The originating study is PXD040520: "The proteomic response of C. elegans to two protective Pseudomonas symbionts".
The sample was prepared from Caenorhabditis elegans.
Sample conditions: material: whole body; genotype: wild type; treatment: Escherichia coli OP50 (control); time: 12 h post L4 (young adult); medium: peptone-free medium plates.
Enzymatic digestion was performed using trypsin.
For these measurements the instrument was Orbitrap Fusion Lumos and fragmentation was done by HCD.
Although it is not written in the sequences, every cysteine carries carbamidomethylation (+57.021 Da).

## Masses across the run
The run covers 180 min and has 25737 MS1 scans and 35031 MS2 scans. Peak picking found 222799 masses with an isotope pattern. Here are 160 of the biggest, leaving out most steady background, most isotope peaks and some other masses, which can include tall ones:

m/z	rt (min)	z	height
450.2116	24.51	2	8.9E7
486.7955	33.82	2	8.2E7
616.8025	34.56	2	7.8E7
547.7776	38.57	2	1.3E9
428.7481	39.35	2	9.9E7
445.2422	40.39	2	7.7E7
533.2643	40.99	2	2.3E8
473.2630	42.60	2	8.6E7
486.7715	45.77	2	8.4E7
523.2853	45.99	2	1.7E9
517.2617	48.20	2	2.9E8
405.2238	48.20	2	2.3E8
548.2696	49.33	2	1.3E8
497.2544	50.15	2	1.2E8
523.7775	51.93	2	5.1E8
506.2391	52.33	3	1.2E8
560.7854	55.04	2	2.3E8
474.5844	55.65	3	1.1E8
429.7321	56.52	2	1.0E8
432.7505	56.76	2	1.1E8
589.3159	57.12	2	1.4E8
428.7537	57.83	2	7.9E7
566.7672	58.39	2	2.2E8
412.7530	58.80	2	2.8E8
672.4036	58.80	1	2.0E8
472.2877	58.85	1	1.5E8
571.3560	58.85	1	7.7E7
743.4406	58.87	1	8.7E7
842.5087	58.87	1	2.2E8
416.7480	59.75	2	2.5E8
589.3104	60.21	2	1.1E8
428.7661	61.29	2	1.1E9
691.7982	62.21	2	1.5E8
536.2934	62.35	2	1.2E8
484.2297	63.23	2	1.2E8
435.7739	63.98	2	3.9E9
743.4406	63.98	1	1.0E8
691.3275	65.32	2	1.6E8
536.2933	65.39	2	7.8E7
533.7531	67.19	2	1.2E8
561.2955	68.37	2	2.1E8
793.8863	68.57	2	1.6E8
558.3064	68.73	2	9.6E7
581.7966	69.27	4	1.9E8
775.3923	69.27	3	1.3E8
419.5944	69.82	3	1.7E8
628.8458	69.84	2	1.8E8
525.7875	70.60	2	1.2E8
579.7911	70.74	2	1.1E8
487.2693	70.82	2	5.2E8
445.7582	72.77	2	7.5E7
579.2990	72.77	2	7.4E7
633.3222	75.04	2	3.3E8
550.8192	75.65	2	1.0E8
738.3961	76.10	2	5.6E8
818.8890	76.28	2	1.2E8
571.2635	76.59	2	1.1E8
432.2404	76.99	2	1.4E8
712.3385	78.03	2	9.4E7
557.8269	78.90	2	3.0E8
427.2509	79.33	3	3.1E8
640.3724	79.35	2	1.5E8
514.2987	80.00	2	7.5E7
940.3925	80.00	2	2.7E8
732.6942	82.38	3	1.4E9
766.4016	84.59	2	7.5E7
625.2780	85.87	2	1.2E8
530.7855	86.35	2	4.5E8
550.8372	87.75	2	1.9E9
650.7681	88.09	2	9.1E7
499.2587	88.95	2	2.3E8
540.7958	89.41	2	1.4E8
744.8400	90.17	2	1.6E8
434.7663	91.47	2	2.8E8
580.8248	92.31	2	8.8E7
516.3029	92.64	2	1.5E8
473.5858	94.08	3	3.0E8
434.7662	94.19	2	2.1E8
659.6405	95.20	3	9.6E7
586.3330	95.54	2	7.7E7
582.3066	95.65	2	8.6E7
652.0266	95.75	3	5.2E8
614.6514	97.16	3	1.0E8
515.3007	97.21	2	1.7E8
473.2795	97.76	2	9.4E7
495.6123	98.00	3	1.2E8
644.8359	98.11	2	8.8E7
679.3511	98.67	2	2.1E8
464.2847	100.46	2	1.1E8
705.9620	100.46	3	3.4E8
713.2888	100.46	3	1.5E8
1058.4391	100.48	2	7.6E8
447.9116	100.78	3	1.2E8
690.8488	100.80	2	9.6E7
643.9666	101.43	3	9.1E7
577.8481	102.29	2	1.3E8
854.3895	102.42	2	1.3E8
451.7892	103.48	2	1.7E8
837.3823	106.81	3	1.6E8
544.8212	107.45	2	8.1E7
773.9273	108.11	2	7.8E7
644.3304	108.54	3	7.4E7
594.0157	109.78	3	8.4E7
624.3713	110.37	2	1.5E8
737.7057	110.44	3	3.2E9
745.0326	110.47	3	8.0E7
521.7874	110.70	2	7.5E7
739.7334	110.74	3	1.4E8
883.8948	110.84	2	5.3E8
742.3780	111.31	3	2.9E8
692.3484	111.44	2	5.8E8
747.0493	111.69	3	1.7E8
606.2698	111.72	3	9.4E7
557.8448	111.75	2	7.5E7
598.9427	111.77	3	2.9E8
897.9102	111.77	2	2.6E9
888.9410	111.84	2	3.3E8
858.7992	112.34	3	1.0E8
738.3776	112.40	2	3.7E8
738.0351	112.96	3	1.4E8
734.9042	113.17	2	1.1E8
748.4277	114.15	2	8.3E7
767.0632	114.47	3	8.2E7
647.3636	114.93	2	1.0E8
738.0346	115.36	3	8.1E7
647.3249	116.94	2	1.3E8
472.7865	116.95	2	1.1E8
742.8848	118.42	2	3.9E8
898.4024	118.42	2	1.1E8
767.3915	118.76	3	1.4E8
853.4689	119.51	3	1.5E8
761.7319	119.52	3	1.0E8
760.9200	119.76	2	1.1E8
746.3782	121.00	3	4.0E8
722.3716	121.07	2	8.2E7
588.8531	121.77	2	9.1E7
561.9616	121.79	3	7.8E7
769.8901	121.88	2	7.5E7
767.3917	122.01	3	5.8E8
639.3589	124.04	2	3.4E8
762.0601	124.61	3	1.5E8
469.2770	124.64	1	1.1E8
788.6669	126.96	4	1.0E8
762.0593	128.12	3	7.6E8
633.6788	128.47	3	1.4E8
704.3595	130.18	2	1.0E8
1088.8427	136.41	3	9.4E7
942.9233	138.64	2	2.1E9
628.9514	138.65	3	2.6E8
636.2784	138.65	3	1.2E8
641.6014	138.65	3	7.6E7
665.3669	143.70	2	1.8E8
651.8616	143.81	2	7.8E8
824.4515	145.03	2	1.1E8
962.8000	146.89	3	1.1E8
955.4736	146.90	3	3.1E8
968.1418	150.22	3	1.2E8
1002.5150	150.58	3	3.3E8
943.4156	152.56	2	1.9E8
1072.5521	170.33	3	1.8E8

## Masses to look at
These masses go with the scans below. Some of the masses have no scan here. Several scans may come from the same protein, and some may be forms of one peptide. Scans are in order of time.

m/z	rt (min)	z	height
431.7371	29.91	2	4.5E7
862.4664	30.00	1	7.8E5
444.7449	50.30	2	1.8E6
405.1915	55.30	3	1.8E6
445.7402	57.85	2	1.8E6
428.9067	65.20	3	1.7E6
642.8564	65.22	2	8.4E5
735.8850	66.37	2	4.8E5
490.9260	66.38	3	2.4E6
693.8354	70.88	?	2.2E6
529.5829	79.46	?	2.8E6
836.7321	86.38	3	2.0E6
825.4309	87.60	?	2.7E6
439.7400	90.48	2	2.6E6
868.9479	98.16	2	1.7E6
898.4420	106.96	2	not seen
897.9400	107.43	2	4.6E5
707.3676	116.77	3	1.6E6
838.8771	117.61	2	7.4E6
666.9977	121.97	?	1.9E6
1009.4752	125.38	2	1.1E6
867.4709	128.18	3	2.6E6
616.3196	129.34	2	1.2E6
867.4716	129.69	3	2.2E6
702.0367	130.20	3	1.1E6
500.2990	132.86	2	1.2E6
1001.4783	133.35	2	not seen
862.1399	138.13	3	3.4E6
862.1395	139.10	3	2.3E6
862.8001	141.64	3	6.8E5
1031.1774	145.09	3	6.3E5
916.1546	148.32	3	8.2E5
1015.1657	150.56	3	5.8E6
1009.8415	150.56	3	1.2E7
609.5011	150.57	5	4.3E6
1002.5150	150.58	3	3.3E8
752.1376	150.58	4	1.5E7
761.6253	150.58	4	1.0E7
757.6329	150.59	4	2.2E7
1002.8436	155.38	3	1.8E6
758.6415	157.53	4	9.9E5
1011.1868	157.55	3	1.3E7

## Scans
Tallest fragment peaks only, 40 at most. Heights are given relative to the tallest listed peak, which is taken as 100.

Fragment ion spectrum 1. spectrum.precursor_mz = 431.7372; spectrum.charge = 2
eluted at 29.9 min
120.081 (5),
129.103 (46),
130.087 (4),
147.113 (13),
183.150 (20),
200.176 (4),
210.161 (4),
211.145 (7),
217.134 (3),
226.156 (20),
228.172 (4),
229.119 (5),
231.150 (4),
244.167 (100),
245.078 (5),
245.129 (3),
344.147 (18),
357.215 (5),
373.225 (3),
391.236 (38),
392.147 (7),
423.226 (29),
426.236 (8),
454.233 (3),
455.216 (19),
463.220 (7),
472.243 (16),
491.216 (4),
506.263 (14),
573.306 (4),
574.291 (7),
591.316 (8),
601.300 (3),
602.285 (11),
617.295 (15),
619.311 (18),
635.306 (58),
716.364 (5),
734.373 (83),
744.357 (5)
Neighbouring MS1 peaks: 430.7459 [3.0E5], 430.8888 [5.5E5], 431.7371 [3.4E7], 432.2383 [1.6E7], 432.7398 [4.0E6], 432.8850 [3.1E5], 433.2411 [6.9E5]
Assigned peaks: y1 = 147.113, y2 = 244.167, y3 = 391.236, y4 = 506.263, y5 = 635.306, y6 = 734.373, b2 = 228.172, b3 = 357.215, b4 = 472.243, b5 = 619.311, b6 = 716.364, y1-18 = 129.103, y1-17 = 130.087, y2-18 = 226.156, y3-18 = 373.225, y5-18 = 617.295, b2-18 = 210.161, b2-17 = 211.145, b4-18 = 454.233, b4-17 = 455.216, b5-18 = 601.300, b5-17 = 602.285, a2 = 200.176, a5 = 591.316, p-17^2 = 423.226, int. FP-28 = 217.134, int. VE = 229.119, int. ED = 245.078, int. FP = 245.129, int. VED = 344.147, int. EDF = 392.147, int. VEDF = 491.216, F immonium = 120.081
Top candidate: KVEDFPK, probability 0.99
Source protein: Elongation factor 1-alpha (eef-1A.1, P53013)

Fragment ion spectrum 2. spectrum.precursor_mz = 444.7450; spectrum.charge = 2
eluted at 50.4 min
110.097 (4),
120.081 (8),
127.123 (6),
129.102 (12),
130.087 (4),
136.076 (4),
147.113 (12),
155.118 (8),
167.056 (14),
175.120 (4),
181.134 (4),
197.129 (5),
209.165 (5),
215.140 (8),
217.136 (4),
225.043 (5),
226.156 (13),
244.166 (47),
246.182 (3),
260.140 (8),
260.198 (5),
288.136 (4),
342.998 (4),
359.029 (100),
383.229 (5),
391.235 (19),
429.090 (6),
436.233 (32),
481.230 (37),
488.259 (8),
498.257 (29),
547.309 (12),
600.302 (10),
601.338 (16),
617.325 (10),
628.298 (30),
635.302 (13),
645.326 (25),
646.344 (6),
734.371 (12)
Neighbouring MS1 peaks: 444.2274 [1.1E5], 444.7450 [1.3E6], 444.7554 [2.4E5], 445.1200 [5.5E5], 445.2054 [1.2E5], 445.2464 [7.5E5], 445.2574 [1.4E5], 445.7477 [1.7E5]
Against scan 1, the neutral mass is about 26.02 Da heavier. The peaks in common include that scan's y1, y2, y3, y5 and y6. Moved by the same mass: scan 1's b3 to 383.229, b4 to 498.257, b5 to 645.326.
Assigned peaks: y1 = 147.113, y2 = 244.166, y3 = 391.235, y5 = 635.302, y6 = 734.371, b1 = 155.118, b3 = 383.229, b4 = 498.257, b5 = 645.326, y1-18 = 129.102, y1-17 = 130.087, y2-18 = 226.156, b4-17 = 481.230, b5-17 = 628.298, a1 = 127.123, p-17^2 = 436.233, F immonium = 120.081
Top candidate: (+26)-KVEDFPK, probability 0.90
Source protein: Elongation factor 1-alpha (eef-1A.1, P53013)

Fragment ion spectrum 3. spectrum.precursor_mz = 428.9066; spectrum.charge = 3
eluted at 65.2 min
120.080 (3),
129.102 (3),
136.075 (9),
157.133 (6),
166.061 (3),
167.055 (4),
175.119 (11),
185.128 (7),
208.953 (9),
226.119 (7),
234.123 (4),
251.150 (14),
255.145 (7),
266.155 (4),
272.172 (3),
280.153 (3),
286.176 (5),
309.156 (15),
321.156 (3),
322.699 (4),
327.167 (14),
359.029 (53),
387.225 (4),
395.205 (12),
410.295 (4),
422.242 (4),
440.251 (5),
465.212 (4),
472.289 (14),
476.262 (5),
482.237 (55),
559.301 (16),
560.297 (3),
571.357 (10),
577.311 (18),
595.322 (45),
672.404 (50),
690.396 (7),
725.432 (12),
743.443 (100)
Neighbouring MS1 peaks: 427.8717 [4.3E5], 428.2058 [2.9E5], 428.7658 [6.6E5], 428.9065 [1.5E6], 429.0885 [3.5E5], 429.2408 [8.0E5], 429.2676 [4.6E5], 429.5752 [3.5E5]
Assigned peaks: y1 = 175.119, y3 = 395.205, y4 = 482.237, y5 = 595.322, b2 = 251.150, b4 = 476.262, b5 = 577.311, b6 = 690.396, y2-17 = 321.156, y4-17 = 465.212, b5-18 = 559.301, b5-18^2 = 280.153, int. PQT-18 = 309.156, int. PQT = 327.167, int. PQTI = 440.251, Y immonium = 136.075
Top candidate: IHPQTIISGYR, probability 0.99
Source protein: T-complex protein 1 subunit beta (cct-2, P47207)

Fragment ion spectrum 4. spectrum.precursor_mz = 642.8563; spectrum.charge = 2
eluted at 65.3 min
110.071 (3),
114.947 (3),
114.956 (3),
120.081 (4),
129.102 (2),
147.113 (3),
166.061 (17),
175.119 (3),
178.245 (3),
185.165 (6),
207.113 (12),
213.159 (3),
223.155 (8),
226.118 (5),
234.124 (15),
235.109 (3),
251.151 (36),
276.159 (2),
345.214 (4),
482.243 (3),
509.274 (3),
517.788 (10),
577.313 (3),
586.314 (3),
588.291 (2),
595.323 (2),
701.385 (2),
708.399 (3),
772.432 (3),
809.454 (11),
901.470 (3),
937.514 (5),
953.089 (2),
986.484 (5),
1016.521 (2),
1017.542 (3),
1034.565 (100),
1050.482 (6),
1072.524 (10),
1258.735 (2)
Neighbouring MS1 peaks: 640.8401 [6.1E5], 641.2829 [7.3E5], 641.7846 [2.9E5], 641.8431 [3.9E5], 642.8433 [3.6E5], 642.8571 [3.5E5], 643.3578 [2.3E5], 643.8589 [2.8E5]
Same neutral mass as scan 3, at another charge and at about the same time. Recurring here: scan 3's b2, b5, y1, y4 and y5.
Assigned peaks: y1 = 175.119, y4 = 482.243, y5 = 595.323, y6 = 708.399, y7 = 809.454, y8 = 937.514, y9 = 1034.565, y9^2 = 517.788, y10^2 = 586.314, b2 = 251.151, b5 = 577.313, y9-17 = 1017.542, y9-17^2 = 509.274, a2 = 223.155, int. PQ = 226.118, H immonium = 110.071
Top candidate: IHPQTIISGYR, probability 0.99
Source protein: T-complex protein 1 subunit beta (cct-2, P47207)

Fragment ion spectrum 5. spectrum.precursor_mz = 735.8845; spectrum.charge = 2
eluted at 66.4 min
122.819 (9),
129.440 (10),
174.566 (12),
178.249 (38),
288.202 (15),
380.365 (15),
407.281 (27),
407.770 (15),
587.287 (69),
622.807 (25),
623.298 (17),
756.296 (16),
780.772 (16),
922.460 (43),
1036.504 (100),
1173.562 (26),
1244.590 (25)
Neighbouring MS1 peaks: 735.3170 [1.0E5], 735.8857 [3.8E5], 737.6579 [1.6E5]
Assigned peaks: y8 = 1036.504, y9 = 1173.562, y9^2 = 587.287, y10 = 1244.590, y10^2 = 622.807, b8 = 922.460
Top candidate: ILAHNCNVFINR, probability 0.90
Source protein: T-complex protein 1 subunit beta (cct-2, P47207)

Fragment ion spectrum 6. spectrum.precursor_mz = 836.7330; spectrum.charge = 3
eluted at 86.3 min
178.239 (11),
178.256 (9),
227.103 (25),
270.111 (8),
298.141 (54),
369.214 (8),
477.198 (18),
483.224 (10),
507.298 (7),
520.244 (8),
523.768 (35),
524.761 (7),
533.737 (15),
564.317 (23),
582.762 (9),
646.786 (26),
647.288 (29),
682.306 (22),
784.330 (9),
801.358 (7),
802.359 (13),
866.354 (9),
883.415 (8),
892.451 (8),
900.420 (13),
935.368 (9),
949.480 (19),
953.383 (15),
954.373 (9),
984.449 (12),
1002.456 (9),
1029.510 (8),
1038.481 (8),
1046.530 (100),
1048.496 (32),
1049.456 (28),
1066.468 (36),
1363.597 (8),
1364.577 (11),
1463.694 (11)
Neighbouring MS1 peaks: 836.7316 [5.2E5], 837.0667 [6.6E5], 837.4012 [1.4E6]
Assigned peaks: y4 = 507.298, y5 = 564.317, y8 = 892.451, y9 = 949.480, y10 = 1046.530, y10^2 = 523.768, b7 = 866.354, b8 = 953.383, b8^2 = 477.198, b9 = 1066.468, b9^2 = 533.737, b11^2 = 646.786, b12 = 1363.597, b12^2 = 682.306, y10-17 = 1029.510, b3-18 = 298.141, b8-18 = 935.368, int. PE = 227.103, int. PGD = 270.111, int. PGDNV = 483.224, b11^2 M+1 = 647.288
Top candidate: SVEM(ox)HHESLPEAVPGDNVGFNVK, probability 0.90
Source protein: Elongation factor 1-alpha (eef-1A.1, P53013)

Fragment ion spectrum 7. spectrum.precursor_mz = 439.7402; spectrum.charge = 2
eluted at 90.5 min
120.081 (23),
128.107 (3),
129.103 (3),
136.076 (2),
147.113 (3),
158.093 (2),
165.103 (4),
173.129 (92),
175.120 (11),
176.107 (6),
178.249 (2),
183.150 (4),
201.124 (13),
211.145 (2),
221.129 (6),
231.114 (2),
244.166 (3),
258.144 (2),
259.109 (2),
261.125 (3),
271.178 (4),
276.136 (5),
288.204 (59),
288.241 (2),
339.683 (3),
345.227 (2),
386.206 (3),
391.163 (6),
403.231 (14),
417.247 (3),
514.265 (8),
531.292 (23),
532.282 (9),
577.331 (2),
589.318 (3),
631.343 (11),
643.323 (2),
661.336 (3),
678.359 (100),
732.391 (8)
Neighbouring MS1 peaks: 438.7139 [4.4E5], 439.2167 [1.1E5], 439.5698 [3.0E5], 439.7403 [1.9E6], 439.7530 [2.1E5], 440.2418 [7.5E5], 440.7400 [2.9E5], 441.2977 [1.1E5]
Assigned peaks: y1 = 175.120, y2 = 288.204, y3 = 403.231, y4 = 531.292, y5 = 678.359, y5^2 = 339.683, b2 = 201.124, y1-17 = 158.093, y2-17 = 271.178, y3-17 = 386.206, y4-17 = 514.265, y5-17 = 661.336, a2 = 173.129, int. FQ = 276.136, int. FQD = 391.163, F immonium = 120.081
Top candidate: SIFQDLR, probability 0.99
Source protein: Cytosolic purine 5'-nucleotidase (ntfc-1, Q95X21)

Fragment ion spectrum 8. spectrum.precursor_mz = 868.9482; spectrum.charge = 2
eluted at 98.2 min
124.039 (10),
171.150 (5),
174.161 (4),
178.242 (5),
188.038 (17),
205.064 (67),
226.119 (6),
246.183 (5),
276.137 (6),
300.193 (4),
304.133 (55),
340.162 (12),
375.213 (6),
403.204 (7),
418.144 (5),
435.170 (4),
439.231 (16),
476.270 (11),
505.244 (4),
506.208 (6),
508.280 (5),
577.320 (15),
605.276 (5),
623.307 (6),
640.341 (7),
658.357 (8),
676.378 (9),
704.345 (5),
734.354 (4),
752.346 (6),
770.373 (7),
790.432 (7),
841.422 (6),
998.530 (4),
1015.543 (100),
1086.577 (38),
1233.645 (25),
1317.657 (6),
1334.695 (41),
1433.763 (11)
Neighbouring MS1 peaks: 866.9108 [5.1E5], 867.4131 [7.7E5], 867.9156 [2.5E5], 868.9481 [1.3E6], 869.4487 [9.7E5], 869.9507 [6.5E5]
Assigned peaks: y2 = 246.183, y4 = 476.270, y5 = 577.320, y7 = 790.432, y9 = 1015.543, y9^2 = 508.280, y10 = 1086.577, y11 = 1233.645, y12 = 1334.695, y13 = 1433.763, b2 = 205.064, b3 = 304.133, b4 = 403.204, y9-17 = 998.530, y12-17 = 1317.657, b7-64 = 658.357, b7-18 = 704.345, a3 = 276.137, int. PQ = 226.119, int. VVT = 300.193, int. PQN = 340.162, int. PQNV = 439.231
Top candidate: GM(ox)VVTFAPQNVTTEVK, probability 0.99
Source protein: Elongation factor 1-alpha (eef-1A.1, P53013)

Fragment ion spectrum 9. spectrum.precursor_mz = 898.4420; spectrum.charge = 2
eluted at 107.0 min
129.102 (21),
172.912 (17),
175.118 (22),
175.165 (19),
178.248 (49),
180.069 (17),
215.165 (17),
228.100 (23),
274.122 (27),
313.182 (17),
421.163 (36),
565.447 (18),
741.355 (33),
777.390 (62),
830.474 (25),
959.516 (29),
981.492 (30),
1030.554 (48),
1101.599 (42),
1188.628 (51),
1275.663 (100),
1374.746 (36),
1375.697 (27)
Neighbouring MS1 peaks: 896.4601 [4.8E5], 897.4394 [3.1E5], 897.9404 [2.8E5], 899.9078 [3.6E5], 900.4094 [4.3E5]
Assigned peaks: y1 = 175.118, y7 = 830.474, y8 = 959.516, y9 = 1030.554, y10 = 1101.599, y11 = 1188.628, y12 = 1275.663, y13 = 1374.746, b2 = 274.122, b3 = 421.163
Top candidate: LCM(ox)VSSAAEATEQILR as its M+1 isotope, probability 0.99
Source protein: T-complex protein 1 subunit beta (cct-2, P47207)

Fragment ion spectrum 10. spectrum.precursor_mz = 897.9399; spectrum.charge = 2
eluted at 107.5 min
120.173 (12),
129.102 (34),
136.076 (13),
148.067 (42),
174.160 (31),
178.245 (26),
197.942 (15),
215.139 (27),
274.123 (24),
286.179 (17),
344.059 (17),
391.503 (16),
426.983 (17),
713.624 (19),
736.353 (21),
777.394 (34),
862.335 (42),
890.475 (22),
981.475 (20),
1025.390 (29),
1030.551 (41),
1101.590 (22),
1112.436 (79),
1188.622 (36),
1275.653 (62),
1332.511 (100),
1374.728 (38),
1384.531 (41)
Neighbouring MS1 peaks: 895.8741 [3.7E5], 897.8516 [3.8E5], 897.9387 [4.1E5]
Assigned peaks: y9 = 1030.551, y10 = 1101.590, y11 = 1188.622, y12 = 1275.653, y13 = 1374.728, b2 = 274.123
Top candidate: LCM(ox)VSSAAEATEQILR, probability 0.90
Source protein: T-complex protein 1 subunit beta (cct-2, P47207)

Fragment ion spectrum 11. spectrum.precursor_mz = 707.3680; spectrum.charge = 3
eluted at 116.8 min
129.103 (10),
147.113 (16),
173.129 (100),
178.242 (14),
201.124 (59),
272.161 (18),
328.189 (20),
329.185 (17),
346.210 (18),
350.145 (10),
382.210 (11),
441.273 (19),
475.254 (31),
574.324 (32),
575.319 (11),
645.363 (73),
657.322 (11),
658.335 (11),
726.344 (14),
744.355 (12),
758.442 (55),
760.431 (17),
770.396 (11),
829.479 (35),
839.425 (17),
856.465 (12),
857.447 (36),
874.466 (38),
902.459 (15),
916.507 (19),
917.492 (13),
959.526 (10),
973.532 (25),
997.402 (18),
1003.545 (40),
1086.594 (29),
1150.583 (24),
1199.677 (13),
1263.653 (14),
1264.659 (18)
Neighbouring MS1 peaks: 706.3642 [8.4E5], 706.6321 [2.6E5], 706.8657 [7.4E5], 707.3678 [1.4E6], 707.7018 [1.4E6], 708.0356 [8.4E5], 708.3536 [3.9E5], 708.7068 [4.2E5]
Assigned peaks: y1 = 147.113, y3 = 346.210, y4 = 475.254, y5 = 574.324, y6 = 645.363, y7 = 758.442, y8 = 829.479, y9 = 916.507, y10 = 1003.545, y11 = 1150.583, y12 = 1263.653, b2 = 201.124, b3 = 272.161, b4 = 329.185, b9 = 744.355, b10 = 857.447, y1-18 = 129.103, b5-18 = 382.210, b9-18 = 726.344, b10-18 = 839.425, a2 = 173.129, y12 M+1 = 1264.659
Top candidate: TVAGAGASEILM(ox)SSAIAVEAQK, probability 0.99
Source protein: T-complex protein 1 subunit beta (cct-2, P47207)

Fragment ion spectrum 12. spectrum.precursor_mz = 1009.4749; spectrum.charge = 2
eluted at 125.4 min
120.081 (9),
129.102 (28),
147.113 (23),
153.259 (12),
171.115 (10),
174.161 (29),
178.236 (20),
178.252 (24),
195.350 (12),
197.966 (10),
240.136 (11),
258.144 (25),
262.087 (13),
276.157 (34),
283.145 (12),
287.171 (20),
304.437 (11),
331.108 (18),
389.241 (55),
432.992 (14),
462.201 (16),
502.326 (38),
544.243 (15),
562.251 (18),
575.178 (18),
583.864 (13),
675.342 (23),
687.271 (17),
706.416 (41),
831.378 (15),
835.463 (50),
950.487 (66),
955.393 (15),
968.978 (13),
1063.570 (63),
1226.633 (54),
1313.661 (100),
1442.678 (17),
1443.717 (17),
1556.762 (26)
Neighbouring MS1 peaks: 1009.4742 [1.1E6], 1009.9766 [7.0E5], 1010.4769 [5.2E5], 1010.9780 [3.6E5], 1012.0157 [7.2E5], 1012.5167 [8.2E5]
Assigned peaks: y1 = 147.113, y2 = 276.157, y3 = 389.241, y4 = 502.326, y6 = 706.416, y7 = 835.463, y8 = 950.487, y9 = 1063.570, y10 = 1226.633, y11 = 1313.661, y13 = 1556.762, b2 = 171.115, b5 = 462.201, b9 = 955.393, y1-18 = 129.102, y2-18 = 258.144, b7-18 = 687.271, int. M(ox)N = 262.087, F immonium = 120.081
Top candidate: LGGSM(ox)NESYLDEGFLLEK, probability 0.99
Source protein: T-complex protein 1 subunit beta (cct-2, P47207)

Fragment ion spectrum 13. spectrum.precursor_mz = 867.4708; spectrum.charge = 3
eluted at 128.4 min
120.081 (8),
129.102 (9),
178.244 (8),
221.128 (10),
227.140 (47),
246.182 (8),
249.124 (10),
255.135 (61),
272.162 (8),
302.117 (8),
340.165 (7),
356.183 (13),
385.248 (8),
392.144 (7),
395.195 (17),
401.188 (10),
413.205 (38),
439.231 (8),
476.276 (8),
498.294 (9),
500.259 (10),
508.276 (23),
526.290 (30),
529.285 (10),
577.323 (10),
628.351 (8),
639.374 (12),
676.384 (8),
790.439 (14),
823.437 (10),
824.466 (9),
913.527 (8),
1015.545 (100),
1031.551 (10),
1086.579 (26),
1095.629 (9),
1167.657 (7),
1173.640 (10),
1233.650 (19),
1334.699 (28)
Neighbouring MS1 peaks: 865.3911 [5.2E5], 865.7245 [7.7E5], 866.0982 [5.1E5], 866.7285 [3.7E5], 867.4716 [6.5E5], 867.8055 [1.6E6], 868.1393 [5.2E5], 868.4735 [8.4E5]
Assigned peaks: y2 = 246.182, y4 = 476.276, y5 = 577.323, y6 = 676.384, y7 = 790.439, y9 = 1015.545, y9^2 = 508.276, y10 = 1086.579, y11 = 1233.650, y12 = 1334.699, y22^2 = 1173.640, b2 = 255.135, b3 = 356.183, b4 = 413.205, b5 = 526.290, b6 = 639.374, b11 = 1167.657, y1-18 = 129.102, b4-18 = 395.195, a2 = 227.140, a5 = 498.294, int. TF-28 = 221.128, int. TF = 249.124, int. TGI = 272.162, int. PGM(ox) = 302.117, int. PQN = 340.165, int. TGII = 385.248, int. PGM(ox)V = 401.188, int. PQNV = 439.231, int. PGM(ox)VV = 500.259, F immonium = 120.081
Top candidate: (+26)-VETGIIKPGM(ox)VVTFAPQNVTTEVK, probability 0.50; or (+26)-VETGIIKP(ox)GMVVTFAPQNVTTEVK, probability 0.40
Source protein: Elongation factor 1-alpha (eef-1A.1, P53013)

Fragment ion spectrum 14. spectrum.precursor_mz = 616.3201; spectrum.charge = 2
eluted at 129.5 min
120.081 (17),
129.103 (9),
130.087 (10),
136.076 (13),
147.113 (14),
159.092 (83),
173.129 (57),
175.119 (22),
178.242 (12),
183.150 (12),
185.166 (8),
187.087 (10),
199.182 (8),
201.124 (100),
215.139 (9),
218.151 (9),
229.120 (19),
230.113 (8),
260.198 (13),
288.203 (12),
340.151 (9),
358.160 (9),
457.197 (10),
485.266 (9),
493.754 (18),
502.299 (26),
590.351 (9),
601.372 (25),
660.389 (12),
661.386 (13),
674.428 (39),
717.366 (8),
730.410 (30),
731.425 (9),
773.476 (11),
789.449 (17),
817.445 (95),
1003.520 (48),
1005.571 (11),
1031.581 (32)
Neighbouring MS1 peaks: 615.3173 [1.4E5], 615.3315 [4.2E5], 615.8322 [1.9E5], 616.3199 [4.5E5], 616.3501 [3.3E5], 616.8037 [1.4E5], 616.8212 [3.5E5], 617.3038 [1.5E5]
Assigned peaks: y1 = 147.113, y2 = 260.198, y4 = 502.299, y5 = 601.372, y6 = 730.410, y7 = 817.445, y8 = 1003.520, b2 = 229.120, y1-18 = 129.103, y1-17 = 130.087, y4-17 = 485.266, y8-17^2 = 493.754, a2 = 201.124, W immonium = 159.092
Top candidate: DIWSEVNQLK, probability 0.99
Source protein: Nematode cuticle collagen N-terminal domain-containing protein (col-125, Q18302)

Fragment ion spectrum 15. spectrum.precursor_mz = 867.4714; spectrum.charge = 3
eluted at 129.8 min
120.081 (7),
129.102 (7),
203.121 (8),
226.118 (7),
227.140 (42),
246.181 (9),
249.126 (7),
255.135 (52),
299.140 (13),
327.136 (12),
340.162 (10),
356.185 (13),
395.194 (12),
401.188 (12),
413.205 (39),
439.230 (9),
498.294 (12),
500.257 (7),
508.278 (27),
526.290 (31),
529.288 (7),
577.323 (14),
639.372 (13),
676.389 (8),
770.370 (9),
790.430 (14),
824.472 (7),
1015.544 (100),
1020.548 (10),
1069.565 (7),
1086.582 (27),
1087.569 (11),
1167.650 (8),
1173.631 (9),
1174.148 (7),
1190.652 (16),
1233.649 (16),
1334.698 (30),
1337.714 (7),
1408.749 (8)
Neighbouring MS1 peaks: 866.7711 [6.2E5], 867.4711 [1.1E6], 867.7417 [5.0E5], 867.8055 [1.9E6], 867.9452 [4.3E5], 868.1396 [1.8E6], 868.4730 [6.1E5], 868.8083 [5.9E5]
Assigned peaks: y2 = 246.181, y5 = 577.323, y6 = 676.389, y7 = 790.430, y9 = 1015.544, y9^2 = 508.278, y10 = 1086.582, y11 = 1233.649, y12 = 1334.698, y22^2 = 1173.631, b2 = 255.135, b3 = 356.185, b4 = 413.205, b5 = 526.290, b6 = 639.372, b11 = 1167.650, y1-18 = 129.102, y10-17 = 1069.565, b4-18 = 395.194, a2 = 227.140, a5 = 498.294, int. PQ = 226.118, int. TF = 249.126, int. PQN = 340.162, int. PGM(ox)V = 401.188, int. PQNV = 439.230, int. PGM(ox)VV = 500.257, F immonium = 120.081
Top candidate: (+26)-VETGIIKPGM(ox)VVTFAPQNVTTEVK, probability 0.50; or (+26)-VETGIIKP(ox)GMVVTFAPQNVTTEVK, probability 0.40
Source protein: Elongation factor 1-alpha (eef-1A.1, P53013)

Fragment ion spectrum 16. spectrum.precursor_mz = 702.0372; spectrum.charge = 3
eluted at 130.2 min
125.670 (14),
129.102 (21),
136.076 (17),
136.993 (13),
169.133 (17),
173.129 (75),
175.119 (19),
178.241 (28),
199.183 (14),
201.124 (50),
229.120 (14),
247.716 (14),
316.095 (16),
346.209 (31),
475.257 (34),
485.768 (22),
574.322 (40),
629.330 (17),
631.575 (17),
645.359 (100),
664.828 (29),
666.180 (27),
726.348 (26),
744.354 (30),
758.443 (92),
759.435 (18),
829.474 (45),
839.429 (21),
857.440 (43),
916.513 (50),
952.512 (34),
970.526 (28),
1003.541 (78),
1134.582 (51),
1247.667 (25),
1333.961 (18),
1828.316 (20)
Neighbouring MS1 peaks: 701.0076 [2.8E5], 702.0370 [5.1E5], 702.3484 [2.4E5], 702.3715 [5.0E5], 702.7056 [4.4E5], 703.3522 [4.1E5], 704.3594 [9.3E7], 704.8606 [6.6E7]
Compared with scan 11, this peptide measures about 15.99 Da lighter. Recurring here: scan 11's y3, y4, y5, y6, y7, y8, y9 and y10. Moved by the same mass: scan 11's y11 to 1134.582, y12 to 1247.667.
Assigned peaks: y3 = 346.209, y4 = 475.257, y5 = 574.322, y6 = 645.359, y7 = 758.443, y8 = 829.474, y9 = 916.513, y10 = 1003.541, y11 = 1134.582, y12 = 1247.667, b2 = 201.124, b9 = 744.354, b10 = 857.440, b11 = 970.526, y1-18 = 129.102, b9-18 = 726.348, b10-18 = 839.429, a2 = 173.129, int. VE = 229.120
Top candidate: TVAGAGASEILMSSAIAVEAQK, probability 0.99
Source protein: T-complex protein 1 subunit beta (cct-2, P47207)

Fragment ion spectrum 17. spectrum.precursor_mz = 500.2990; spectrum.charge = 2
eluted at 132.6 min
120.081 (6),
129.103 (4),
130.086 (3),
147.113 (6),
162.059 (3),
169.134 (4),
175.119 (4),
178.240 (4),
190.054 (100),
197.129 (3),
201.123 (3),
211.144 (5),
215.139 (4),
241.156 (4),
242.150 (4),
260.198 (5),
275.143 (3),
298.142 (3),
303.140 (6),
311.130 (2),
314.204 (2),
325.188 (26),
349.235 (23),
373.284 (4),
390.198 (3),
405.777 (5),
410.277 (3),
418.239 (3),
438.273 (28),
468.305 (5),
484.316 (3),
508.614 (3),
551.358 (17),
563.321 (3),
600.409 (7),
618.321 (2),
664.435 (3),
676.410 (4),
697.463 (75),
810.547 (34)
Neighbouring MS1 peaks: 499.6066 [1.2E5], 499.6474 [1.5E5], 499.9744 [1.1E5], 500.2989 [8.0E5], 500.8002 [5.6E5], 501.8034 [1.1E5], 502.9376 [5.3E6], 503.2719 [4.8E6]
Assigned peaks: y1 = 147.113, y2 = 260.198, y3 = 373.284, y5 = 600.409, y6 = 697.463, y6^2 = 349.235, y7 = 810.547, y7^2 = 405.777, b1 = 190.054, b2 = 303.140, y1-18 = 129.103, y1-17 = 130.086, y4-17 = 484.316, b5-64 = 563.321, b6-64 = 676.410, a1 = 162.059, a2 = 275.143, p-64^2 = 468.305, int. PV-28 = 169.134, int. PV = 197.129, int. LP = 211.144, int. QI = 242.150, int. PVQ = 325.188, int. LPVQ = 438.273, int. PVQIL = 551.358
Top candidate: (ac)-M(ox)LPVQILK, probability 0.99
Source protein: T-complex protein 1 subunit beta (cct-2, P47207)

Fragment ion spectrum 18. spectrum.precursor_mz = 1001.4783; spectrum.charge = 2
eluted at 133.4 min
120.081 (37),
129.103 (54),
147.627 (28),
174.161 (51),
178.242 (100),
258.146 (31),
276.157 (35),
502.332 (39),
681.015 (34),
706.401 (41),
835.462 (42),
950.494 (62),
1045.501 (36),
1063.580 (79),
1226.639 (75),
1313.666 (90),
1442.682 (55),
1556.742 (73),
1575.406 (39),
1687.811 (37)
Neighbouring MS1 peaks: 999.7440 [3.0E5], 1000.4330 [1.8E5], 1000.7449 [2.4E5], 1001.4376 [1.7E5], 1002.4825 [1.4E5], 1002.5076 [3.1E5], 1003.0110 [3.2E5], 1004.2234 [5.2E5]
Relative to scan 12, the neutral mass is about 15.99 Da lighter. Recurring here: scan 12's y4, y6, y7, y8, y9, y10, y11 and y13.
Assigned peaks: y2 = 276.157, y4 = 502.332, y6 = 706.401, y7 = 835.462, y8 = 950.494, y9 = 1063.580, y10 = 1226.639, y11 = 1313.666, y12 = 1442.682, y13 = 1556.742, y14 = 1687.811, y1-18 = 129.103, y2-18 = 258.146, F immonium = 120.081
Top candidate: LGGSMNESYLDEGFLLEK, probability 0.99
Source protein: T-complex protein 1 subunit beta (cct-2, P47207)

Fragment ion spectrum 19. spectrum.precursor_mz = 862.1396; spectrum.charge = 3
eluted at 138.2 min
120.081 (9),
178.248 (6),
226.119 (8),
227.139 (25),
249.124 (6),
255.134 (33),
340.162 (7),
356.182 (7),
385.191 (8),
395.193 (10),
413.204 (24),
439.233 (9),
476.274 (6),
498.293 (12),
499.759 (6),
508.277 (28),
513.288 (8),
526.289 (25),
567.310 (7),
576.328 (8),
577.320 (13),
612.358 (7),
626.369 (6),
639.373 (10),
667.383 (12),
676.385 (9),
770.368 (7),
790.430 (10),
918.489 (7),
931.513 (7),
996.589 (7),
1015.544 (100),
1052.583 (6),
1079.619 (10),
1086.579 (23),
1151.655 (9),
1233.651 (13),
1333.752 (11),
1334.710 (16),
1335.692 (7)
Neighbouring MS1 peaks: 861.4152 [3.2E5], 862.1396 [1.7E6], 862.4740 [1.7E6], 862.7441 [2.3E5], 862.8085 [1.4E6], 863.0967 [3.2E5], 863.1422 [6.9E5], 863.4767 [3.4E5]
Compared with scan 8, the neutral mass is about 847.52 Da heavier. Recurring here: scan 8's y4, y5, y7, y9, y9^2, y10, y11 and y12. Moved by the same mass: that scan's b2 to 1052.583 (b10 here), b3 to 1151.655 (b11 here).
Assigned peaks: y4 = 476.274, y5 = 577.320, y6 = 676.385, y7 = 790.430, y8 = 918.489, y9 = 1015.544, y9^2 = 508.277, y10 = 1086.579, y11 = 1233.651, y12 = 1334.710, b2 = 255.134, b3 = 356.182, b4 = 413.204, b5 = 526.289, b6 = 639.373, b10 = 1052.583, b11 = 1151.655, b11^2 = 576.328, y9-17^2 = 499.759, b4-18 = 395.193, b13-18 = 1333.752, b13-18^2 = 667.383, a2 = 227.139, a5 = 498.293, int. PQ = 226.119, int. TF = 249.124, int. PQN = 340.162, int. PGMV = 385.191, int. PQNV = 439.233, F immonium = 120.081
Top candidate: (+26)-VETGIIKPGMVVTFAPQNVTTEVK, probability 0.90
Source protein: Elongation factor 1-alpha (eef-1A.1, P53013)

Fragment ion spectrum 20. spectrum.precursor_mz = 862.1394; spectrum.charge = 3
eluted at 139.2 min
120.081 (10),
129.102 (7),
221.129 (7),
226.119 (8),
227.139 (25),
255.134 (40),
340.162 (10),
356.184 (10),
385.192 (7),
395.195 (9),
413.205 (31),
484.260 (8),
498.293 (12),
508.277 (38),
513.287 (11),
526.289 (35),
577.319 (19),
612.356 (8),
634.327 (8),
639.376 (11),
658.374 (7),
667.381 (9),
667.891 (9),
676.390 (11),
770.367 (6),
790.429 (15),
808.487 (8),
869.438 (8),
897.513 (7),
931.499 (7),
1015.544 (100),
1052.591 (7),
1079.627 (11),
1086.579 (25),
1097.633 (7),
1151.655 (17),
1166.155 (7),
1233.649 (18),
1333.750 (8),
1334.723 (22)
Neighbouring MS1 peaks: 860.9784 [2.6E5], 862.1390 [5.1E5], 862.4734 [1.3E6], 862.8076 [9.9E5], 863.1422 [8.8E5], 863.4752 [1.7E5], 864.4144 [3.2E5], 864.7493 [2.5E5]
Same precursor as scan 19. Shared peaks include scan 19's b11, y5, y6, y7, y9, y9^2, y10 and y11.
Assigned peaks: y5 = 577.319, y6 = 676.390, y7 = 790.429, y9 = 1015.544, y9^2 = 508.277, y10 = 1086.579, y11 = 1233.649, b2 = 255.134, b3 = 356.184, b4 = 413.205, b5 = 526.289, b6 = 639.376, b10 = 1052.591, b11 = 1151.655, y1-18 = 129.102, y6-18 = 658.374, b4-18 = 395.195, b13-18 = 1333.750, b13-18^2 = 667.381, a2 = 227.139, a5 = 498.293, int. PQ = 226.119, int. PQN = 340.162, int. PGMV = 385.192, int. PGMVV = 484.260, F immonium = 120.081
Top candidate: (+26)-VETGIIKPGMVVTFAPQNVTTEVK, probability 0.85
Source protein: Elongation factor 1-alpha (eef-1A.1, P53013)

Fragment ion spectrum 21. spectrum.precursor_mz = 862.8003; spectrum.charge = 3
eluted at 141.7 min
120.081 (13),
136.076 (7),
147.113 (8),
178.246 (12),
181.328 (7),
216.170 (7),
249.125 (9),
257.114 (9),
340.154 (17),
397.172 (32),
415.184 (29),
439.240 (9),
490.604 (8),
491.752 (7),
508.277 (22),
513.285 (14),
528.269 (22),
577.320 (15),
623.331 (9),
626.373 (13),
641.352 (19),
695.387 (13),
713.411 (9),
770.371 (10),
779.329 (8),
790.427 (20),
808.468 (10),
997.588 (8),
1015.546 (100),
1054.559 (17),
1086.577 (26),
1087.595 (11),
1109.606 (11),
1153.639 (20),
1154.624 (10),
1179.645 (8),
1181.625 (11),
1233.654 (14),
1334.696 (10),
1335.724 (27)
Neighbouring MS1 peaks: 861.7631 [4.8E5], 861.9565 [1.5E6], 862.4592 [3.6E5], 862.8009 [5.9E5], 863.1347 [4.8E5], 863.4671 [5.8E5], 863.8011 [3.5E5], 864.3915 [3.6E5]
Relative to scan 19, this peptide measures about 1.98 Da heavier. The peaks in common include that scan's y5, y7, y9, y9^2, y10, y11 and y12. Shifted by that mass: scan 19's b2 to 257.114, b4 to 415.184, b5 to 528.269, b6 to 641.352, b10 to 1054.559.
Assigned peaks: y1 = 147.113, y5 = 577.320, y7 = 790.427, y9 = 1015.546, y9^2 = 508.277, y10 = 1086.577, y11 = 1233.654, y12 = 1334.696, b2 = 257.114, b4 = 415.184, b5 = 528.269, b6 = 641.352, b10 = 1054.559, b11 = 1153.639, b3-18 = 340.154, b4-18 = 397.172, b13-18 = 1335.724, int. TF = 249.125, F immonium = 120.081
Top candidate: (fo)-VETGIIKPGMVVTFAPQNVTTEVK, probability 0.90
Source protein: Elongation factor 1-alpha (eef-1A.1, P53013)

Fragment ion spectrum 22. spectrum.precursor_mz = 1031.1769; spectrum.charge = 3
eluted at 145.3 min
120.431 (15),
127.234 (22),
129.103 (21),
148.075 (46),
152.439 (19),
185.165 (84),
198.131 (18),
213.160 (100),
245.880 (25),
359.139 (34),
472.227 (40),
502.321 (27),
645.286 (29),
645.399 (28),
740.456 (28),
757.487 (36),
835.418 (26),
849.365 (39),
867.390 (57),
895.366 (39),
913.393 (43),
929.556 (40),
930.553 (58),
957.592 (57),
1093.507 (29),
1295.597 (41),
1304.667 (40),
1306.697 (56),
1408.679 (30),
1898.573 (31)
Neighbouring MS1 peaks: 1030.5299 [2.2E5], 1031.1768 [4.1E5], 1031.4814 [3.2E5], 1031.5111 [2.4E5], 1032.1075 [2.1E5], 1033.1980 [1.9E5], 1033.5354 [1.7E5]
Assigned peaks: y4 = 502.321, y7 = 757.487, y9 = 957.592, b2 = 213.160, b11^2 = 645.286, b25^2 = 1295.597, y1-18 = 129.103, y7-17 = 740.456, a2 = 185.165
Top candidate: VLVDM(ox)SM(ox)TQDHEVGDGTTSVTVLAAELLK, probability 0.60
Source protein: T-complex protein 1 subunit beta (cct-2, P47207), if the peptide is right

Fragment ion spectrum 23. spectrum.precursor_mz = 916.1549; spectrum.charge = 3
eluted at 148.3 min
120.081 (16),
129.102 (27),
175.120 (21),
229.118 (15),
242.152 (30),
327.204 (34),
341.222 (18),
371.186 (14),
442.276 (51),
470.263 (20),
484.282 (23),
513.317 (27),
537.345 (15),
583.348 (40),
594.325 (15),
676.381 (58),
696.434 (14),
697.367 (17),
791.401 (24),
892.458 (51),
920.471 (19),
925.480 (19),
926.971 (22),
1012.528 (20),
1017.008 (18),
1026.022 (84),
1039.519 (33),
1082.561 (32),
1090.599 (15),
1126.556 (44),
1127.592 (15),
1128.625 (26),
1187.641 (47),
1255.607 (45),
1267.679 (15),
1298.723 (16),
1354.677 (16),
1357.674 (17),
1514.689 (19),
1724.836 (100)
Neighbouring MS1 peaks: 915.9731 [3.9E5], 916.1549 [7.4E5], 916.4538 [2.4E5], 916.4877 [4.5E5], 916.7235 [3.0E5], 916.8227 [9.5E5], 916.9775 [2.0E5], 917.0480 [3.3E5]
Assigned peaks: y1 = 175.120, y4 = 442.276, y5 = 513.317, y6 = 676.381, y7 = 791.401, y8 = 892.458, y9 = 1039.519, y10 = 1126.556, y11 = 1255.607, y12 = 1354.677, y13 = 1514.689, y15 = 1724.836, y16^2 = 926.971, y18^2 = 1026.022, y19^2 = 1082.561, b3 = 242.152, b4 = 341.222, b5 = 470.263, b6 = 583.348, b7 = 696.434, y18-18^2 = 1017.008, int. VE = 229.118, int. PTK = 327.204, int. PTKPL = 537.345, F immonium = 120.081
Top candidate: AGIVELIPTKPLCVESFTDYAPLGR, probability 0.99
Source protein: Elongation factor 1-alpha (eef-1A.1, P53013)

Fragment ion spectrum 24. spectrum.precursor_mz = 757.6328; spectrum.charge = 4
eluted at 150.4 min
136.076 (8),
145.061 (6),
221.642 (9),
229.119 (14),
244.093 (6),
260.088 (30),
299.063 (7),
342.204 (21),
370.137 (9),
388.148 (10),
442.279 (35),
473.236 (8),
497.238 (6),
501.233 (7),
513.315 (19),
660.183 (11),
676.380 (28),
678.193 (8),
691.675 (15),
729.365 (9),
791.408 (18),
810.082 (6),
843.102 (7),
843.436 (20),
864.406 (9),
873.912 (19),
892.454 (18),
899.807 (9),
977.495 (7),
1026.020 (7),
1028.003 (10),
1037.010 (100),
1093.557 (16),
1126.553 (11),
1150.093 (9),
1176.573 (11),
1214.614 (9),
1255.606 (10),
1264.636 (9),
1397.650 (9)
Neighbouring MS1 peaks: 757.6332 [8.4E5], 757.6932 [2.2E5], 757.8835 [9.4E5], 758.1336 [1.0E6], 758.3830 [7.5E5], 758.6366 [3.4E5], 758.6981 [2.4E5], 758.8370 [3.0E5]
Compared with scan 23, the neutral mass is about 281.06 Da heavier. Shared peaks include that scan's y4, y5, y6, y7, y8 and y10.
Assigned peaks: y4 = 442.279, y4^2 = 221.642, y5 = 513.315, y6 = 676.380, y7 = 791.408, y8 = 892.454, y10 = 1126.553, y15^2 = 873.912, y18^2 = 1037.010, y18^3 = 691.675, y19^2 = 1093.557, y19^3 = 729.365, y20^2 = 1150.093, y21^2 = 1214.614, y21^3 = 810.082, y22^3 = 843.102, y24^3 = 899.807, b2 = 145.061, b3 = 260.088, b5 = 388.148, b6 = 501.233, b22^2 = 1176.573, y18-18^2 = 1028.003, b5-18 = 370.137, a6 = 473.236, int. VE = 229.119, int. GDA = 244.093, int. IVE = 342.204, Y immonium = 136.076, y22^3 M+1 = 843.436
Top candidate: SGDAGIVELIPTKPLCVESFTDYAPLGR + a sodium ion in place of a proton (+21.982 Da) (site open), probability 0.90
Source protein: Elongation factor 1-alpha (eef-1A.1, P53013)

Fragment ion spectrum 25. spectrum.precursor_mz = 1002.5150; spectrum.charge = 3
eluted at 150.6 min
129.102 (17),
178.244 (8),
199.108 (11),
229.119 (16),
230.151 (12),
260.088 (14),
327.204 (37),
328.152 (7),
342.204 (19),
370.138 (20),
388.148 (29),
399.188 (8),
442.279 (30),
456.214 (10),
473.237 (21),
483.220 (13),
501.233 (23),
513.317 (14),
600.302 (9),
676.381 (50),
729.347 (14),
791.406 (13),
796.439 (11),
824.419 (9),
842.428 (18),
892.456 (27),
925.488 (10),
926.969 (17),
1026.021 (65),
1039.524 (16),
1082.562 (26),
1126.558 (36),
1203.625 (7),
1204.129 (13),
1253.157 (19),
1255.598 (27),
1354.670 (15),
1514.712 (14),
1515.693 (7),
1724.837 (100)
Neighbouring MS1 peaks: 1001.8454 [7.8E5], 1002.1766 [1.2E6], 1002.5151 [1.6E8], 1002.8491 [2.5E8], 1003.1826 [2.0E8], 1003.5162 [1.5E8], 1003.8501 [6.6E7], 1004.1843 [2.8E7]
Relative to scan 24, this peptide measures about 21.98 Da lighter. Recurring here: that scan's b5, b6, y4, y5, y6, y7, y8 and y10. Shifted by that mass, divided by the ion's charge: that scan's y18^2 to 1026.021, y19^2 to 1082.562, y21^2 to 1203.625.
Assigned peaks: y4 = 442.279, y5 = 513.317, y6 = 676.381, y7 = 791.406, y8 = 892.456, y9 = 1039.524, y10 = 1126.558, y11 = 1255.598, y12 = 1354.670, y13 = 1514.712, y15 = 1724.837, y16^2 = 926.969, y18^2 = 1026.021, y19^2 = 1082.562, y21^2 = 1203.625, y22^2 = 1253.157, b3 = 260.088, b5 = 388.148, b6 = 501.233, b7 = 600.302, b8 = 729.347, b9 = 842.428, b5-18 = 370.138, b6-18 = 483.220, b9-18 = 824.419, a6 = 473.237, int. PT = 199.108, int. VE = 229.119, int. TK = 230.151, int. PTK = 327.204, int. IVE = 342.204, y21^2 M+1 = 1204.129
Top candidate: SGDAGIVELIPTKPLCVESFTDYAPLGR, probability 0.99
Source protein: Elongation factor 1-alpha (eef-1A.1, P53013)

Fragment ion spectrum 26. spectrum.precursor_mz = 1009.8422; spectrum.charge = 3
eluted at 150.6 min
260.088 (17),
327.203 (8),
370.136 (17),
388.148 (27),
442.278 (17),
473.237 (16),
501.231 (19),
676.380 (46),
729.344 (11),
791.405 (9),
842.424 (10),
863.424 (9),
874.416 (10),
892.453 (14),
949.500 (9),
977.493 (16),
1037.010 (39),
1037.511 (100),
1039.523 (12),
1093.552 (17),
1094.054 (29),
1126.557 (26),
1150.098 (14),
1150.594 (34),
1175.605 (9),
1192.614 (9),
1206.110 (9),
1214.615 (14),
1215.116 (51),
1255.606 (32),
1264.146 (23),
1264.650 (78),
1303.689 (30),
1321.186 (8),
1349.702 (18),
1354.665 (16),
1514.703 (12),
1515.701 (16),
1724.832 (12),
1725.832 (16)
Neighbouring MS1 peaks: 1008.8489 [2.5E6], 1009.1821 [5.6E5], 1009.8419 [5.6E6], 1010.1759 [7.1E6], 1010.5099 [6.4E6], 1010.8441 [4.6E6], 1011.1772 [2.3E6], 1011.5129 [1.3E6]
Assigned peaks: no assignments
Top candidate: no reliable match

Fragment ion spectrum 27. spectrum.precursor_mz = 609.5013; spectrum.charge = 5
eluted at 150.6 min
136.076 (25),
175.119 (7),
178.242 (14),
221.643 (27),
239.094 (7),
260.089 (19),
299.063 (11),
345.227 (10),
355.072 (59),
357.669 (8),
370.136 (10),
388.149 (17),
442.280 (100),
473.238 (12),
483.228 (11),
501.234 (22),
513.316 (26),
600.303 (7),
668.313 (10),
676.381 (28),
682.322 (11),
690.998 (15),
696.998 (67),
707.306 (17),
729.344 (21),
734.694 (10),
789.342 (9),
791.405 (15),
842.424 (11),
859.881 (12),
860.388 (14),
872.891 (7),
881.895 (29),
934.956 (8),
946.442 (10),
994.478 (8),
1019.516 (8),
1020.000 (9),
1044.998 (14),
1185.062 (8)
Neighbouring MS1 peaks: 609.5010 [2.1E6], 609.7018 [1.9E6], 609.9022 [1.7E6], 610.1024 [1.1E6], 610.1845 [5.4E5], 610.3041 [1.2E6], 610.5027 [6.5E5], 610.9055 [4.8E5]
Relative to scan 25, this peptide measures about 37.95 Da heavier. Recurring here: that scan's b6, b7, b8, b9, y4, y5, y6 and y7. Moved by the same mass, divided by the ion's charge: that scan's y18^2 to 1044.998.
Assigned peaks: y1 = 175.119, y3 = 345.227, y4 = 442.280, y4^2 = 221.643, y5 = 513.316, y6 = 676.381, y7 = 791.405, y15^2 = 881.895, y18^2 = 1044.998, y18^3 = 696.998, y19^3 = 734.694, b3 = 260.089, b5 = 388.149, b6 = 501.234, b7 = 600.303, b8 = 729.344, b9 = 842.424, y15-18^2 = 872.891, b5-18 = 370.136, b6-18 = 483.228, b19-17^2 = 994.478, a6 = 473.238, Y immonium = 136.076
Top candidate: SGDAGIVELIPTKPLCVESFTDYAPLGR, carrying a calcium ion in place of two protons (+37.947 Da) at an undetermined site, probability 0.90
Source protein: Elongation factor 1-alpha (eef-1A.1, P53013)

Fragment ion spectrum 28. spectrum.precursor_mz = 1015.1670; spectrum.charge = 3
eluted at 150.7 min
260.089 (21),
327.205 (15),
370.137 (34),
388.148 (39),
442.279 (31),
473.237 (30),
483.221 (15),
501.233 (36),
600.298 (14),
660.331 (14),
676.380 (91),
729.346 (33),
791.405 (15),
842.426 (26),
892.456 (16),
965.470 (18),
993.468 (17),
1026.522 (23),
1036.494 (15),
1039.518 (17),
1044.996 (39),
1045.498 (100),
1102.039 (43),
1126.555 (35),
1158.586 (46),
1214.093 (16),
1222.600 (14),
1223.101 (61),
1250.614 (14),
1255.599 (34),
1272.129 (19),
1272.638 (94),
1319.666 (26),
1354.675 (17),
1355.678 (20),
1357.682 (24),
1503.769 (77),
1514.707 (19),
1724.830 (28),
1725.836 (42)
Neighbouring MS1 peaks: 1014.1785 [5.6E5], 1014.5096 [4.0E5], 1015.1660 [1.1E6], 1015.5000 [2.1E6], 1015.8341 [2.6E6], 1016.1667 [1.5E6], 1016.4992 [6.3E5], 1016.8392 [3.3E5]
Assigned peaks: no assignments
Top candidate: unassigned

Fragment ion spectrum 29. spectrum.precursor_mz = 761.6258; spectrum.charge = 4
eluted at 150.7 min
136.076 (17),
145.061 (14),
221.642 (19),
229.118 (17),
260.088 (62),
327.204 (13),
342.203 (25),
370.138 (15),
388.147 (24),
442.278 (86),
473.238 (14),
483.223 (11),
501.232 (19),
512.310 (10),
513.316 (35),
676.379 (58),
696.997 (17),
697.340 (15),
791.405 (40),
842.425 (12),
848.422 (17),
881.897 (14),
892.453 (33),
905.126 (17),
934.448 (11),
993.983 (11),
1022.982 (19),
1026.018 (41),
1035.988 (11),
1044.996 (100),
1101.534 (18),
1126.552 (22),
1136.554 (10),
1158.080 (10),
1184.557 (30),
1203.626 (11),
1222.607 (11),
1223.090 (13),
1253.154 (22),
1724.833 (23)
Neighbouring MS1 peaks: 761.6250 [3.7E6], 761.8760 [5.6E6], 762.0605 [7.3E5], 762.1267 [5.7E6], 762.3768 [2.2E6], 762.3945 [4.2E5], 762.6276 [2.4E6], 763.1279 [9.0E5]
Assigned peaks: no assignments
Top candidate: unknown

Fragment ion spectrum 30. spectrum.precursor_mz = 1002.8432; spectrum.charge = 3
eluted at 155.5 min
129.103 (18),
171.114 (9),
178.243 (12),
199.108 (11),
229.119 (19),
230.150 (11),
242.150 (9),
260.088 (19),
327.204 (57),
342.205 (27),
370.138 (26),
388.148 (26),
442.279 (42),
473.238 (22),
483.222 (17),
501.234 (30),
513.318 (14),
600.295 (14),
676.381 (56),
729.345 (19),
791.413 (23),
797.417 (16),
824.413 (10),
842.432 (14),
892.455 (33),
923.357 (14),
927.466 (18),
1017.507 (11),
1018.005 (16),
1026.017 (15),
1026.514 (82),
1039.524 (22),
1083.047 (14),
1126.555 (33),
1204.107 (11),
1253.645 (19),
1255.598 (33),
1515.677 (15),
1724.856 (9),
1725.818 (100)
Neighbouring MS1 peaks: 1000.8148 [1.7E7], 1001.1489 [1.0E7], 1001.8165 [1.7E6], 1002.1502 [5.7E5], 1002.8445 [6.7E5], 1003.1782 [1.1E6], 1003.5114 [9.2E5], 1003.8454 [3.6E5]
Assigned peaks: no assignments
Top candidate: no confident match

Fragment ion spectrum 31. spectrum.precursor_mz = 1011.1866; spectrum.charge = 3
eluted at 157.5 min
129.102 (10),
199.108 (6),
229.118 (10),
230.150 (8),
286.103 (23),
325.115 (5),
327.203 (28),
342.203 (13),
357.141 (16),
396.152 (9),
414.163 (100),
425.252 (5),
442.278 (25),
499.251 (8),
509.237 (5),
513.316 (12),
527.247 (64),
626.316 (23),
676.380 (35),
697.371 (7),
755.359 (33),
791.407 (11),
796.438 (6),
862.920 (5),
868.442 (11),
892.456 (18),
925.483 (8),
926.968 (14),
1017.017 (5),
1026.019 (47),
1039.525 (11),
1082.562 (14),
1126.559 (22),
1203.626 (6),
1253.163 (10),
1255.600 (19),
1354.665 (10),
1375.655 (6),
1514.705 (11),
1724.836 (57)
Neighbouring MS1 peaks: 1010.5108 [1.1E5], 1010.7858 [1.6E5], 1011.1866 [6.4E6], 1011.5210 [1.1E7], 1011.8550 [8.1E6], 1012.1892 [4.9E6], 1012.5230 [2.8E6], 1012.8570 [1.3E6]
Against scan 25, this peptide measures about 26.01 Da heavier. The peaks in common include scan 25's y12, y13, y15, y16^2, y18^2, y19^2, y21^2 and y22^2. Moved by the same mass: that scan's b3 to 286.103, b5 to 414.163, b6 to 527.247, b7 to 626.316, b8 to 755.359.
Assigned peaks: y4 = 442.278, y5 = 513.316, y6 = 676.380, y7 = 791.407, y8 = 892.456, y9 = 1039.525, y10 = 1126.559, y11 = 1255.600, y12 = 1354.665, y13 = 1514.705, y15 = 1724.836, y15^2 = 862.920, y16^2 = 926.968, y18^2 = 1026.019, y19^2 = 1082.562, y21^2 = 1203.626, y22^2 = 1253.163, b3 = 286.103, b4 = 357.141, b5 = 414.163, b6 = 527.247, b7 = 626.316, b8 = 755.359, b9 = 868.442, y4-17 = 425.252, y18-18^2 = 1017.017, b5-18 = 396.152, b6-18 = 509.237, a6 = 499.251, int. PT = 199.108, int. VE = 229.118, int. TK = 230.150, int. PTK = 327.203, int. IVE = 342.203, int. PTKPLC = 697.371
Top candidate: (+26)-SGDAGIVELIPTKPLCVESFTDYAPLGR, probability 0.90
Source protein: Elongation factor 1-alpha (eef-1A.1, P53013)

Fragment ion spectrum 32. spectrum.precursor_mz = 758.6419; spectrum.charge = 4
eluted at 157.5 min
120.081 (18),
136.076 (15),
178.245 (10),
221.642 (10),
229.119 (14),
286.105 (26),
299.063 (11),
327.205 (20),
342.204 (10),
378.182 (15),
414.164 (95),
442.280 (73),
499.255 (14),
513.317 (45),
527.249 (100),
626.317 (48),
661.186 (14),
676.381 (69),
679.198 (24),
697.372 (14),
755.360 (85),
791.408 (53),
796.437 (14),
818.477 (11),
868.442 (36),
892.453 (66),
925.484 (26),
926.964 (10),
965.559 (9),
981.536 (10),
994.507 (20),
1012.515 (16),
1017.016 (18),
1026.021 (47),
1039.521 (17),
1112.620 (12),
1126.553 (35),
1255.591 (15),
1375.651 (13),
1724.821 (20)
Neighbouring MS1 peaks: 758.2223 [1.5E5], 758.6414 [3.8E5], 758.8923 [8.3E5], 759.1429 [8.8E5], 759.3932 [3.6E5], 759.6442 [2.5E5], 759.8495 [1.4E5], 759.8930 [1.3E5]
The same neutral mass as scan 31, at another charge and at about the same time. Recurring here: scan 31's y7, y8, y9, y10, y11, y15, y16^2 and y18^2.
Assigned peaks: y4 = 442.280, y4^2 = 221.642, y5 = 513.317, y6 = 676.381, y7 = 791.408, y8 = 892.453, y9 = 1039.521, y10 = 1126.553, y11 = 1255.591, y15 = 1724.821, y16^2 = 926.964, y18^2 = 1026.021, b3 = 286.105, b5 = 414.164, b6 = 527.249, b7 = 626.317, b8 = 755.360, b9 = 868.442, b10 = 981.536, y18-18^2 = 1017.016, a6 = 499.255, int. VE = 229.119, int. PTK = 327.205, int. IVE = 342.204, int. PTKPLC = 697.372, F immonium = 120.081, Y immonium = 136.076
Top candidate: (+26)-SGDAGIVELIPTKPLCVESFTDYAPLGR, probability 0.85
Source protein: Elongation factor 1-alpha (eef-1A.1, P53013)

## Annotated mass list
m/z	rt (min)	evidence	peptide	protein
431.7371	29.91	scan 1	KVEDFPK	eef-1A.1
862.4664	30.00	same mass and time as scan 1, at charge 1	KVEDFPK	eef-1A.1
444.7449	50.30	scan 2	(+26)-KVEDFPK	eef-1A.1
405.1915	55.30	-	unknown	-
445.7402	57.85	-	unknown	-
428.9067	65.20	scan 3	IHPQTIISGYR	cct-2
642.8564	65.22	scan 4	IHPQTIISGYR	cct-2
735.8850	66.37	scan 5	ILAHNCNVFINR	cct-2
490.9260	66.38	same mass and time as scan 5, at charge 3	ILAHNCNVFINR	cct-2
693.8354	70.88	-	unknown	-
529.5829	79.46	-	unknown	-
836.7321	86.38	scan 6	SVEM(ox)HHESLPEAVPGDNVGFNVK	eef-1A.1
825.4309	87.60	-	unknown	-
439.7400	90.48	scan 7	SIFQDLR	ntfc-1
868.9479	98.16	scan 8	GM(ox)VVTFAPQNVTTEVK	eef-1A.1
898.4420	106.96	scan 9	LCM(ox)VSSAAEATEQILR as its M+1 isotope	cct-2
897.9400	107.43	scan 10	LCM(ox)VSSAAEATEQILR	cct-2
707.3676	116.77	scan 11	TVAGAGASEILM(ox)SSAIAVEAQK	cct-2
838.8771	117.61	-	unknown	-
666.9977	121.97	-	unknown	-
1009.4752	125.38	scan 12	LGGSM(ox)NESYLDEGFLLEK	cct-2
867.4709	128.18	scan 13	(+26)-VETGIIKPGM(ox)VVTFAPQNVTTEVK (site uncertain)	eef-1A.1
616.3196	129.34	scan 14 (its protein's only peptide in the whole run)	DIWSEVNQLK	col-125 (rests on one peptide)
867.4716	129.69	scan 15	(+26)-VETGIIKPGM(ox)VVTFAPQNVTTEVK (site uncertain)	eef-1A.1
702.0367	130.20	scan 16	TVAGAGASEILMSSAIAVEAQK	cct-2
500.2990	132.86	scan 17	(ac)-M(ox)LPVQILK	cct-2
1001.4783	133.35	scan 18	LGGSMNESYLDEGFLLEK	cct-2
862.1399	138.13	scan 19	(+26)-VETGIIKPGMVVTFAPQNVTTEVK	eef-1A.1
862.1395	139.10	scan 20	(+26)-VETGIIKPGMVVTFAPQNVTTEVK	eef-1A.1
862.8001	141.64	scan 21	(fo)-VETGIIKPGMVVTFAPQNVTTEVK	eef-1A.1
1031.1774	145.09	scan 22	VLVDM(ox)SM(ox)TQDHEVGDGTTSVTVLAAELLK (uncertain)	cct-2, if the peptide is right
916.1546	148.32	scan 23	AGIVELIPTKPLCVESFTDYAPLGR	eef-1A.1
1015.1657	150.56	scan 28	unknown	-
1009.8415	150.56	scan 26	unknown	-
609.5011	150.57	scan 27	SGDAGIVELIPTKPLCVESFTDYAPLGR + a calcium ion in place of two protons (+37.947 Da) (site open)	eef-1A.1
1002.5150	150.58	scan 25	SGDAGIVELIPTKPLCVESFTDYAPLGR	eef-1A.1
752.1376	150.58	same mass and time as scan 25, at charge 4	SGDAGIVELIPTKPLCVESFTDYAPLGR	eef-1A.1
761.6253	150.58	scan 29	unknown	-
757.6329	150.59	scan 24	SGDAGIVELIPTKPLCVESFTDYAPLGR with a sodium ion in place of a proton (+21.982 Da) (unlocalised)	eef-1A.1
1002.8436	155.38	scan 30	unknown	-
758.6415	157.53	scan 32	(+26)-SGDAGIVELIPTKPLCVESFTDYAPLGR	eef-1A.1
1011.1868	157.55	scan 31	(+26)-SGDAGIVELIPTKPLCVESFTDYAPLGR	eef-1A.1

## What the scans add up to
- Scans 1, 2, 6, 8, 13, 15, 19, 20, 21, 23, 24, 25, 27, 31 and 32: 6 peptides of Elongation factor 1-alpha (eef-1A.1, P53013). These scans cover residues 267-313, 386-392 and 396-423 of its 463 residues.
- Scans 3, 4, 5, 9, 10, 11, 12, 16, 17 and 18: 6 peptides of T-complex protein 1 subunit beta (cct-2, P47207). These scans cover residues 1-8, 118-128, 199-216, 276-287, 400-421 and 495-510 of its 529 residues. Scan 22 may belong here too.